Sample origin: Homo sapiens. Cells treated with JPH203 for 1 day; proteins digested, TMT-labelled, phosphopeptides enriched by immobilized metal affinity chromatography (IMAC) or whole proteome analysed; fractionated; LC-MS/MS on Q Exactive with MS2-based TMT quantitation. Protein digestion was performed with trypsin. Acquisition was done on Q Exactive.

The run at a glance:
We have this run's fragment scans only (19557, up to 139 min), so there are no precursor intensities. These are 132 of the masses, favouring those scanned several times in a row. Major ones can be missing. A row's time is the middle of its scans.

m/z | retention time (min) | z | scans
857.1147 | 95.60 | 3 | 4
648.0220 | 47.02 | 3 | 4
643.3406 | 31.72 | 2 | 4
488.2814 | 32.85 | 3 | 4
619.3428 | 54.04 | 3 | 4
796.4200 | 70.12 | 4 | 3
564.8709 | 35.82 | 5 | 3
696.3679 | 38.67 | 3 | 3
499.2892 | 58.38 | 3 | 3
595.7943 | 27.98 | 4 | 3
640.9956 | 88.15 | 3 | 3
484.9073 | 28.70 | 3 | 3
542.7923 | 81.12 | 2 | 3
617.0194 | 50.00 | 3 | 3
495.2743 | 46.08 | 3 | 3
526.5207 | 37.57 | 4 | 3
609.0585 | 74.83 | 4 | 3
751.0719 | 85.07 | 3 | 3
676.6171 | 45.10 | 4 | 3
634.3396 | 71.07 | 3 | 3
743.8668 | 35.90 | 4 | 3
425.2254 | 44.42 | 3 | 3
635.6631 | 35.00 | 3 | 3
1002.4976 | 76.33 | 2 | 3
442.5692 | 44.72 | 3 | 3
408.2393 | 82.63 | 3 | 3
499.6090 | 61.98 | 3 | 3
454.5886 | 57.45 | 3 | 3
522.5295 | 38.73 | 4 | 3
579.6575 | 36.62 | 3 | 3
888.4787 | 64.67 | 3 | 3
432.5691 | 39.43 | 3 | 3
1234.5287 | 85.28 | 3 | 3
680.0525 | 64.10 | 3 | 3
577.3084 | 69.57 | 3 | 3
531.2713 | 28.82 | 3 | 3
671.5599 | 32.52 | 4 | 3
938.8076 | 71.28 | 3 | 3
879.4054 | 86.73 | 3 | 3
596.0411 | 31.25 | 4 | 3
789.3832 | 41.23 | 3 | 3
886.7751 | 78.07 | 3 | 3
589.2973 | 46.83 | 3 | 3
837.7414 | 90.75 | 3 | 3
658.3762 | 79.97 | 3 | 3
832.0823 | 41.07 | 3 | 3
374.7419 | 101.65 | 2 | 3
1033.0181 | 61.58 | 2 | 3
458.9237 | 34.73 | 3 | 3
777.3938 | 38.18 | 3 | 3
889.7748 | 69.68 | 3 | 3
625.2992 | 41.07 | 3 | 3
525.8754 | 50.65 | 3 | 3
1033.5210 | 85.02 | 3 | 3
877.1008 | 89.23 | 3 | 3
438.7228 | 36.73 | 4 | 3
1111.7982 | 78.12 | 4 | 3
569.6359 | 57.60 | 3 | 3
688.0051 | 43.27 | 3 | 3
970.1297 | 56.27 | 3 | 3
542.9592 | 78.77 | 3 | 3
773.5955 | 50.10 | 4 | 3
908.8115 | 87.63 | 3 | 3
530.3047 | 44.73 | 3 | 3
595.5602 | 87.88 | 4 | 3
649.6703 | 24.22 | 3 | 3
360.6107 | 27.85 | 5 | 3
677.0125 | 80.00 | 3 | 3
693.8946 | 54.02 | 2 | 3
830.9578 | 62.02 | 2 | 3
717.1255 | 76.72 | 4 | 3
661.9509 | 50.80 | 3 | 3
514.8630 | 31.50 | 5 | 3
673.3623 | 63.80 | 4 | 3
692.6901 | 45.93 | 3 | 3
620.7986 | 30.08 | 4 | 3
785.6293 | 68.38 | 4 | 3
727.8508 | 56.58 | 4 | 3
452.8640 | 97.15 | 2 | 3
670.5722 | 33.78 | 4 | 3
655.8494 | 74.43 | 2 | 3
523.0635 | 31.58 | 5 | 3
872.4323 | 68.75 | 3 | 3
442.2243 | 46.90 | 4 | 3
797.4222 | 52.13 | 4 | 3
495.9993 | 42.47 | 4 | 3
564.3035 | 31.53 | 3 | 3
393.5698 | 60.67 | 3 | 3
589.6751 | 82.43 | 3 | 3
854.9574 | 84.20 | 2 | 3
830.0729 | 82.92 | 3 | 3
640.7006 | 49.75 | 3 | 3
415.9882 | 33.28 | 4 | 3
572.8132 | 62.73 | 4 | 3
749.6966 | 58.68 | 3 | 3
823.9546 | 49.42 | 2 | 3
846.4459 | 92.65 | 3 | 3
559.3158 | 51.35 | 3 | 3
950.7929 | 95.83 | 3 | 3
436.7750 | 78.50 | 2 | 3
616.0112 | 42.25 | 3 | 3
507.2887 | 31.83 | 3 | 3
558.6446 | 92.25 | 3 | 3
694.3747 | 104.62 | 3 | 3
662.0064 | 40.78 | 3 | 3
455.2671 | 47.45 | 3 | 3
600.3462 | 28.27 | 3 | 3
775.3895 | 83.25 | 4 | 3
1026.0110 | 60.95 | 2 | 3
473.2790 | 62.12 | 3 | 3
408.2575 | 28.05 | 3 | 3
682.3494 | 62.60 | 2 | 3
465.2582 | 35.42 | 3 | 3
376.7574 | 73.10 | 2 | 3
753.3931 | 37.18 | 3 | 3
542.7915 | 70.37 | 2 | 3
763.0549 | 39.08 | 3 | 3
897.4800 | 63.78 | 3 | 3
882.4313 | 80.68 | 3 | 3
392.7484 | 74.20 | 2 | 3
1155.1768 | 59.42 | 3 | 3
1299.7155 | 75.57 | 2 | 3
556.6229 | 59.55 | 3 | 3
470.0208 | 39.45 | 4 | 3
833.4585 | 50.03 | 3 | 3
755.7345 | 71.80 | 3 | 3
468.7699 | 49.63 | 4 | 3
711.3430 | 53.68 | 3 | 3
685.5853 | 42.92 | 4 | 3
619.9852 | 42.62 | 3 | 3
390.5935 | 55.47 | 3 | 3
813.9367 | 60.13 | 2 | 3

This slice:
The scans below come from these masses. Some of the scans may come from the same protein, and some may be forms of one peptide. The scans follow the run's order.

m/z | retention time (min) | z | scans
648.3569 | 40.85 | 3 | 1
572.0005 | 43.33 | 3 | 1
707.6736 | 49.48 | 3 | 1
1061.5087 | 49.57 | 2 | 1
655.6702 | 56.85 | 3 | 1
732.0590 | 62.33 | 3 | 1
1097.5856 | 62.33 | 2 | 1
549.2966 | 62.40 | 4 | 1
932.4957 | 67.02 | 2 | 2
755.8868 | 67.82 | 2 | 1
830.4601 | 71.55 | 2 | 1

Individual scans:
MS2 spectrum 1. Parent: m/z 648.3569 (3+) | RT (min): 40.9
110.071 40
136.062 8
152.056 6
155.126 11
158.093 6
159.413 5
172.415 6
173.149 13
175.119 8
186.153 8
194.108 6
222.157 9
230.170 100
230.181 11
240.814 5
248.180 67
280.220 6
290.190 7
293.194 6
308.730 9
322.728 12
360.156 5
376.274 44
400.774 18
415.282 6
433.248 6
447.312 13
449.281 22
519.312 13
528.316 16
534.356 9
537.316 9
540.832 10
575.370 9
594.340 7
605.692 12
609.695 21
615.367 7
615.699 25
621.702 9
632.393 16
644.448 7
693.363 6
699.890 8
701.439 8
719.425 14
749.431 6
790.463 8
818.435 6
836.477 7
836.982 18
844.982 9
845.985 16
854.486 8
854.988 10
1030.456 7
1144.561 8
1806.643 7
Fragment assignments: y1+ (376.274), y2+ (447.312), y3+ (575.370), y4+ (632.393), y5+ (719.425), y6+ (790.463), b2+ (644.448), b2++ (322.728), y4-NH3+ (615.367), b5-H3PO4++ (449.281), b7-H3PO4++ (528.316), b11-H3PO4++ (699.890), prec-H3PO4+++ (615.699), cleaved tag (230.170)
Sequences that fit:
#1 [TMT6plex]-K[TMT6plex]GPSS[Phospho]TGASGQAK[TMT6plex], 0.60
#2 [TMT6plex]-K[TMT6plex]GPS[Phospho]STGASGQAK[TMT6plex], 0.35
The peaks do not settle the modification site.

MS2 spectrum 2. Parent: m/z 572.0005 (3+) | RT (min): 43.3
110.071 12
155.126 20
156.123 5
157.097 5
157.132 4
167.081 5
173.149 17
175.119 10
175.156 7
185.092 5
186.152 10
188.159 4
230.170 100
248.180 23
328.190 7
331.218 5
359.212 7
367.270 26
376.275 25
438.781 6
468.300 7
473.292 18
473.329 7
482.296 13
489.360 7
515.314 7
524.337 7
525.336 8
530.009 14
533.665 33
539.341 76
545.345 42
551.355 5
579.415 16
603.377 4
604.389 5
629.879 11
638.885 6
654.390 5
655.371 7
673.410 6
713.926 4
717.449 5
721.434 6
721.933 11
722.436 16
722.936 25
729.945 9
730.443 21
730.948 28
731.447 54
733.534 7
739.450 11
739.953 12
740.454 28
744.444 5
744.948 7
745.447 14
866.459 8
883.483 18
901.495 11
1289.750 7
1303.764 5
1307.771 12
Fragment assignments: y1+ (376.275), y2+ (733.534), y2++ (367.270), b1+ (359.212), b2+ (515.314), y6-H3PO4++ (551.355), b4-H3PO4+ (655.371), b4-H3PO4++ (328.190), b6-H3PO4+ (883.483), a1+ (331.218), prec-H3PO4+++ (539.341), cleaved tag (230.170)
Sequences that fit:
#1 [TMT6plex]-ERAS[Phospho]LDK[TMT6plex]K[TMT6plex], 0.99

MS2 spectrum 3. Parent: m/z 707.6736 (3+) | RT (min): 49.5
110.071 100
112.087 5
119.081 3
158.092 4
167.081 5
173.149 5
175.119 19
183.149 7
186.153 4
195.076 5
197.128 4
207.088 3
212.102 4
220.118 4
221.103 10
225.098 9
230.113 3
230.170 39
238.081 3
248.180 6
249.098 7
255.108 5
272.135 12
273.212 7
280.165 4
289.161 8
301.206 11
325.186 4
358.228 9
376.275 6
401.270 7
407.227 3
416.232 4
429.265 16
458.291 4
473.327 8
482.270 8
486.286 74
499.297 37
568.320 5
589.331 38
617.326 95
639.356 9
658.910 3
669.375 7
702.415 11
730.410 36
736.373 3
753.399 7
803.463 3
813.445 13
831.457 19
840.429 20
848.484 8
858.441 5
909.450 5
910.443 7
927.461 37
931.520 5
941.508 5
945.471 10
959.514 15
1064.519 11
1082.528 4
Fragment assignments: y1+ (175.119), y2+ (289.161), y4+ (499.297), b1+ (301.206), b2+ (358.228), b3+ (429.265), b4+ (486.286), b5+ (617.326), b6+ (730.410), b7+ (831.457), b8+ (959.514), y1-NH3+ (158.092), y2-NH3+ (272.135), y4-NH3+ (482.270), y5-H3PO4+ (568.320), y6-H3PO4+ (639.356), y7-H3PO4+ (753.399), y8-H3PO4+ (840.429), y9-H3PO4+ (927.461), y10-H3PO4+ (1064.519), b7-H2O+ (813.445), b8-H2O+ (941.508), a1+ (273.212), a3+ (401.270), a4+ (458.291), a5+ (589.331), a6+ (702.415), a7+ (803.463), a8+ (931.520), internal HS-H2O (207.088), internal TQ-H2O (212.102), internal HS (225.098), internal TQ (230.113), internal PIN (325.186), H immonium (110.071), R-NH3 immonium (112.087), cleaved tag (230.170)
Sequences that fit:
#1 [TMT6plex]-AGAGMITQHSSNAS[Phospho]PINR, 0.99

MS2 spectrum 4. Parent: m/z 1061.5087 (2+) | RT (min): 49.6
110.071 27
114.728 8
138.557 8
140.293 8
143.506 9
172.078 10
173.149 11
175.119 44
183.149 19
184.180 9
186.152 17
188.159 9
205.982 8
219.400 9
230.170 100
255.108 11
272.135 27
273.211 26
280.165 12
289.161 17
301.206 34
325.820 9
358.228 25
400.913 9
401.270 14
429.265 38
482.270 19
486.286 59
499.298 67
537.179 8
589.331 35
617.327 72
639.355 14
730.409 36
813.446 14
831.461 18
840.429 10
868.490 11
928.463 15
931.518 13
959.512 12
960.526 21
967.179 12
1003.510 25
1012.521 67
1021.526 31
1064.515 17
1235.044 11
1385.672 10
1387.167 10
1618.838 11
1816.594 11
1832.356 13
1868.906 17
Fragment assignments: y1+ (175.119), y2+ (289.161), y4+ (499.298), b1+ (301.206), b2+ (358.228), b3+ (429.265), b4+ (486.286), b5+ (617.327), b6+ (730.409), b7+ (831.461), b8+ (959.512), y2-NH3+ (272.135), y4-NH3+ (482.270), y6-H3PO4+ (639.355), y8-H3PO4+ (840.429), y10-H3PO4+ (1064.515), b7-H2O+ (813.446), a1+ (273.211), a3+ (401.270), a5+ (589.331), a8+ (931.518), H immonium (110.071), cleaved tag (230.170)
Sequences that fit:
#1 [TMT6plex]-AGAGMITQHSSNAS[Phospho]PINR picked at isotope +1, 0.95

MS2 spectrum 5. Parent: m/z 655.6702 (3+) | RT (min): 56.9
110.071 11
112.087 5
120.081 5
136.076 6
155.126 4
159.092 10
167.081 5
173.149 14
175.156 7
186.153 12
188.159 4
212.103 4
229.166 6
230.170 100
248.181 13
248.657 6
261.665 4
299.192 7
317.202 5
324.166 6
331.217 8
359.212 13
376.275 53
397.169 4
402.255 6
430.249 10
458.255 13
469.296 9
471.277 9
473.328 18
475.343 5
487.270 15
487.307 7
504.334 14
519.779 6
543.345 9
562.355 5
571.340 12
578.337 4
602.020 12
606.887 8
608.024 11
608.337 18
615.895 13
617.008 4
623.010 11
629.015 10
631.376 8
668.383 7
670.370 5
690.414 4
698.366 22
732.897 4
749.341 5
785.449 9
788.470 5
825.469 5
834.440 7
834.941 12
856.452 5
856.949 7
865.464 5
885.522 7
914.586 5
Fragment assignments: y1+ (376.275), y2+ (562.355), b1+ (359.212), b2+ (430.249), b3+ (487.270), b5+ (698.366), b8++ (519.779), y3-H3PO4+ (631.376), a1+ (331.217), a2+ (402.255), a5+ (670.370), prec-H3PO4+++ (623.010), R-NH3 immonium (112.087), W immonium (159.092), cleaved tag (230.170)
Sequences that fit:
#1 [TMT6plex]-EAGPNPSRPTS[Phospho]WK[TMT6plex], 0.80
#2 [TMT6plex]-EAGPNPSRPT[Phospho]SWK[TMT6plex], 0.15
The peaks do not settle the modification site.

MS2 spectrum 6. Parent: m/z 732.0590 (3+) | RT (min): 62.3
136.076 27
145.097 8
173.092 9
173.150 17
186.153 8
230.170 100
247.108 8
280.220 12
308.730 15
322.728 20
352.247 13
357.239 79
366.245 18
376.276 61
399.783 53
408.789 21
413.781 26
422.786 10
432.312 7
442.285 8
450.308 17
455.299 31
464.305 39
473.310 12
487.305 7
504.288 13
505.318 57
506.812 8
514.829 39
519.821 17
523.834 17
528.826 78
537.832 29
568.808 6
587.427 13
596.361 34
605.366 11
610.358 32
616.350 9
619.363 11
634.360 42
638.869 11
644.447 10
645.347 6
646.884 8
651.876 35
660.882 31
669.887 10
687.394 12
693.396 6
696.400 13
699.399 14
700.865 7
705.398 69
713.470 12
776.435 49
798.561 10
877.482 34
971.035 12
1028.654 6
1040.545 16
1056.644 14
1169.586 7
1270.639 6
Fragment assignments: y1+ (376.276), y2+ (505.318), y3+ (634.360), y4+ (705.398), y5+ (776.435), y6+ (877.482), y7+ (1040.545), y8+ (1169.586), y9+ (1270.639), b1+ (587.427), b2+ (644.447), b2++ (322.728), y2-H2O+ (487.305), y3-H2O+ (616.350), b3-H3PO4+ (713.470), b3-H3PO4++ (357.239), b4-H3PO4++ (413.781), b5-H3PO4++ (464.305), b5-H2O++ (504.288), b6-H3PO4+ (1056.644), b6-H3PO4++ (528.826), b6-H2O++ (568.808), b7-H3PO4++ (610.358), b8-H3PO4++ (660.882), b8-H2O++ (700.865), b9-H3PO4++ (696.400), prec-H3PO4+++ (699.399), internal TA-CO (145.097), internal TA (173.092), Y immonium (136.076), cleaved tag (230.170)
Sequences that fit:
#1 [TMT6plex]-K[TMT6plex]GS[Phospho]ITEYTAAEEK[TMT6plex], 0.90
#2 [TMT6plex]-K[TMT6plex]GSIT[Phospho]EYTAAEEK[TMT6plex], 0.10
The peaks do not settle the modification site.

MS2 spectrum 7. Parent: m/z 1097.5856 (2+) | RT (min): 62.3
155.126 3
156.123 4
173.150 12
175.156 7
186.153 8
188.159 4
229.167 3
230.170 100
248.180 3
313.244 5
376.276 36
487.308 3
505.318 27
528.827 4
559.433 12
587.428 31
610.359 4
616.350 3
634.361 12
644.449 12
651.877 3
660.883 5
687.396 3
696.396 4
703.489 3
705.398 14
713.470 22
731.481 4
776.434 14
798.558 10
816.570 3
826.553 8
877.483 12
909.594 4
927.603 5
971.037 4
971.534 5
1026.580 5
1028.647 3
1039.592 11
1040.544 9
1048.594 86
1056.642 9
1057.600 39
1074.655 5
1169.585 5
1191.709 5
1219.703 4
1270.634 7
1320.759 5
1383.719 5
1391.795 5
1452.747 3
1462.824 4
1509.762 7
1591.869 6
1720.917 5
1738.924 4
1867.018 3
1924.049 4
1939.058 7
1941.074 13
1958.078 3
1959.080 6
The same neutral mass as scan 6, in a different charge state and at about the same time. Recurring here: scan 6's y2+, y3+, y4+, y5+, y6+, y7+, y8+ and y9+.
Fragment assignments: y1+ (376.276), y2+ (505.318), y3+ (634.361), y4+ (705.398), y5+ (776.434), y6+ (877.483), y7+ (1040.544), y8+ (1169.585), y9+ (1270.634), y10+ (1383.719), b1+ (587.428), b2+ (644.449), y2-H2O+ (487.308), y3-H2O+ (616.350), y11-H3PO4+ (1452.747), y12-H3PO4+ (1509.762), b3-H3PO4+ (713.470), b4-H3PO4+ (826.553), b5-H3PO4+ (927.603), b6-H3PO4+ (1056.642), b6-H3PO4++ (528.827), b7-H3PO4+ (1219.703), b7-H3PO4++ (610.359), b8-H3PO4+ (1320.759), b8-H3PO4++ (660.883), b9-H3PO4+ (1391.795), b9-H3PO4++ (696.396), b10-H3PO4+ (1462.824), b11-H3PO4+ (1591.869), b12-H3PO4+ (1720.917), a1+ (559.433), prec-H3PO4++ (1048.594), cleaved tag (230.170)
Sequences that fit:
#1 [TMT6plex]-K[TMT6plex]GS[Phospho]ITEYTAAEEK[TMT6plex], 0.95

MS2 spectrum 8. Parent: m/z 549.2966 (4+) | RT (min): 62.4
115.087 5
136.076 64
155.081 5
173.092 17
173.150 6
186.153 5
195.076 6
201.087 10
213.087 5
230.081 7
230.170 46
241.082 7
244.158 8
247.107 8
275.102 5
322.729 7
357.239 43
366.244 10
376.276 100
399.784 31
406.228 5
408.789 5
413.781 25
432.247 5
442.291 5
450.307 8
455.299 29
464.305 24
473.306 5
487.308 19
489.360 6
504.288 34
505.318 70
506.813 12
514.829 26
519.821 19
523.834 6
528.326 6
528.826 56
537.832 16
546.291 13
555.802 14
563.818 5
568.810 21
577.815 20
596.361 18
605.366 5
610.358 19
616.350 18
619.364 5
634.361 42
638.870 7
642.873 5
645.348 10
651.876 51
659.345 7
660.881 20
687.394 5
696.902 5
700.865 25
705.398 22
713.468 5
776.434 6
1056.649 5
Same neutral mass as scan 7, at another charge and at about the same time. Shared peaks include that scan's y1+, y2+, y3+, y4+ and y5+.
Fragment assignments: y1+ (376.276), y2+ (505.318), y3+ (634.361), y4+ (705.398), y5+ (776.434), b2++ (322.729), b3++ (406.228), b6++ (577.815), b7++ (659.345), y2-H2O+ (487.308), y2-H2O++ (244.158), y3-H2O+ (616.350), y4-H2O+ (687.394), b3-H3PO4+ (713.468), b3-H3PO4++ (357.239), b4-H3PO4++ (413.781), b5-H3PO4++ (464.305), b5-H2O++ (504.288), b6-H3PO4+ (1056.649), b6-H3PO4++ (528.826), b6-H2O++ (568.810), b7-H3PO4++ (610.358), b8-H3PO4++ (660.881), b8-H2O++ (700.865), internal TA-H2O (155.081), internal TA (173.092), internal AE (201.087), Y immonium (136.076), cleaved tag (230.170)
Sequences that fit:
#1 [TMT6plex]-K[TMT6plex]GS[Phospho]ITEYTAAEEK[TMT6plex], 0.98

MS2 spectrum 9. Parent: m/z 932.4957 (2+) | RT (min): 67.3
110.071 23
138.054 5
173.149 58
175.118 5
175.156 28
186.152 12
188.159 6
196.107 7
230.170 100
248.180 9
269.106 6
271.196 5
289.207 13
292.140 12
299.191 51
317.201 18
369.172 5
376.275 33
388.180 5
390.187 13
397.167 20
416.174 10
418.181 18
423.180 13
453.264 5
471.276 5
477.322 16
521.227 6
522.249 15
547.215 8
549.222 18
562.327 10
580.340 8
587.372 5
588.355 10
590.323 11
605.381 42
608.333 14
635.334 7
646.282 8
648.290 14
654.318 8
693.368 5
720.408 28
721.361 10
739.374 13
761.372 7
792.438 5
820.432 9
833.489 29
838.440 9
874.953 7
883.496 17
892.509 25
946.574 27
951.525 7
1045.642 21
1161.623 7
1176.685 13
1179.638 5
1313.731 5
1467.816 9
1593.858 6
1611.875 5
Fragment assignments: y1+ (376.275), y2+ (477.322), y3+ (605.381), y4+ (720.408), y5+ (833.489), y6+ (946.574), y7+ (1045.642), y8+ (1176.685), y9+ (1313.731), y11+ (1467.816), b1+ (397.167), y3-H2O+ (587.372), y3-NH3+ (588.355), b3-H3PO4+ (453.264), b4-H3PO4+ (590.323), b5-H3PO4+ (721.361), b6-H3PO4+ (820.432), b9-H3PO4+ (1161.623), a1+ (369.172), prec-H3PO4++ (883.496), internal PGH (292.140), internal PGHM (423.180), internal PGHMV (522.249), internal PGHMVI (635.334), H immonium (110.071), cleaved tag (230.170)
Sequences that fit:
#1 [TMT6plex]-S[Phospho]PGHMVILDQTK[TMT6plex], 0.99

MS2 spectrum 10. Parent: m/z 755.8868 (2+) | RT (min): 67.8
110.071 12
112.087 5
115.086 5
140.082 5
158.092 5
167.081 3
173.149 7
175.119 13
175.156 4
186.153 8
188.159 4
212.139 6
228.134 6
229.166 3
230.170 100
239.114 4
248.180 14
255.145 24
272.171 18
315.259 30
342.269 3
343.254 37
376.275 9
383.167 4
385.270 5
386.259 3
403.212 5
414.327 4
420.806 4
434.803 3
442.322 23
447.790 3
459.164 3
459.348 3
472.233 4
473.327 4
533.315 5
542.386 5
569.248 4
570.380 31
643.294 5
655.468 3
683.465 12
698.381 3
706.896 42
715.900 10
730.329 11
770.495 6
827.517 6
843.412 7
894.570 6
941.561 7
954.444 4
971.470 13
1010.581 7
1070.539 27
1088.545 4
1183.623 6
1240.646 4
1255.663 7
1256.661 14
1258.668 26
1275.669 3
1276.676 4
Fragment assignments: y1+ (175.119), y2+ (272.171), y3+ (403.212), b1+ (343.254), b2+ (442.322), b3+ (570.380), b4+ (683.465), b5+ (770.495), b6+ (827.517), b7+ (941.561), y1-NH3+ (158.092), y2-NH3+ (255.145), y4-H3PO4+ (472.233), y6-H3PO4+ (643.294), y7-H3PO4+ (730.329), y8-H3PO4+ (843.412), y9-H3PO4+ (971.470), y10-H3PO4+ (1070.539), b8-H3PO4+ (1010.581), a1+ (315.259), a2+ (414.327), a3+ (542.386), a4+ (655.468), prec-H3PO4++ (706.896), internal VQ (228.134), R-NH3 immonium (112.087), cleaved tag (230.170)
Sequences that fit:
#1 [TMT6plex]-IVQISGNS[Phospho]MPR, 0.99

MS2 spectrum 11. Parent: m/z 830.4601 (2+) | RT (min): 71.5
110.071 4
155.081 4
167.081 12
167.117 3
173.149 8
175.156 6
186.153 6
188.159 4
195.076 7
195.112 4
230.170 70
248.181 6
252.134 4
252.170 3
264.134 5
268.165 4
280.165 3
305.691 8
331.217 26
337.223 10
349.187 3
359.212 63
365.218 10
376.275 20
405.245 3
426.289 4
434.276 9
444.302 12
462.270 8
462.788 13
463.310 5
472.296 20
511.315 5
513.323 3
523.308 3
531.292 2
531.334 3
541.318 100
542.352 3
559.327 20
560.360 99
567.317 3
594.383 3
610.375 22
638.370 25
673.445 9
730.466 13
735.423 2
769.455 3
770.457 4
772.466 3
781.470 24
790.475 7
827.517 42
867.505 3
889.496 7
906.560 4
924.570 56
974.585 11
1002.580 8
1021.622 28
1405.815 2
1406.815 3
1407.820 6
Fragment assignments: y1+ (376.275), y2+ (463.310), y3+ (560.360), y4+ (673.445), y5+ (730.466), y6+ (827.517), y7+ (924.570), y7++ (462.788), y8+ (1021.622), y8++ (511.315), b1+ (359.212), b2+ (472.296), y3-H2O+ (542.352), y7-H2O+ (906.560), b3-H3PO4+ (541.318), b4-H3PO4+ (638.370), b5-H3PO4+ (735.423), b7-H3PO4+ (889.496), b8-H3PO4+ (1002.580), a1+ (331.217), a2+ (444.302), prec-H3PO4++ (781.470), internal PG (155.081), internal PP-CO (167.117), internal PP (195.112), internal PPG (252.134), internal PGL (268.165), internal PPPG (349.187), internal PPGL (365.218), internal PPPGL (462.270), internal PPPGLP (559.327), cleaved tag (230.170)
Sequences that fit:
#1 [TMT6plex]-ELS[Phospho]PPPGLPSK[TMT6plex], 0.99

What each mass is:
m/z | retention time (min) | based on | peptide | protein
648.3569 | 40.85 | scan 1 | [TMT6plex]-K[TMT6plex]GPSS[Phospho]TGASGQAK[TMT6plex] (site uncertain) | SLTM
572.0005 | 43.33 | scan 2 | [TMT6plex]-ERAS[Phospho]LDK[TMT6plex]K[TMT6plex] | SLTM
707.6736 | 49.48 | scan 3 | [TMT6plex]-AGAGMITQHSSNAS[Phospho]PINR | SLTM
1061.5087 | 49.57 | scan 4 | [TMT6plex]-AGAGMITQHSSNAS[Phospho]PINR picked at isotope +1 | SLTM
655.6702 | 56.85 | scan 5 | [TMT6plex]-EAGPNPSRPTS[Phospho]WK[TMT6plex] (site uncertain) | SLTM
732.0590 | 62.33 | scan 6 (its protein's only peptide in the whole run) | [TMT6plex]-K[TMT6plex]GS[Phospho]ITEYTAAEEK[TMT6plex] (site uncertain) | BNIP2 (rests on one peptide)
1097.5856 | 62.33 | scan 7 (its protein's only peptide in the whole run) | [TMT6plex]-K[TMT6plex]GS[Phospho]ITEYTAAEEK[TMT6plex] | BNIP2 (rests on one peptide)
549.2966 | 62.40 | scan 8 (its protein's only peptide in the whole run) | [TMT6plex]-K[TMT6plex]GS[Phospho]ITEYTAAEEK[TMT6plex] | BNIP2 (rests on one peptide)
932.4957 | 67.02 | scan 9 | [TMT6plex]-S[Phospho]PGHMVILDQTK[TMT6plex] | SLTM
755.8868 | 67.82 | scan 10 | [TMT6plex]-IVQISGNS[Phospho]MPR | SLTM
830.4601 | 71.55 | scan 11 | [TMT6plex]-ELS[Phospho]PPPGLPSK[TMT6plex] | KIF21A

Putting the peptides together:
- Scans 1, 2, 3, 4, 5, 9 and 10: 6 peptides of SAFB-like transcription modulator (SLTM, Q9NWH9). These scans cover residues 340-352, 553-564, 587-594, 872-884 and 989-1017 of its 1034 residues.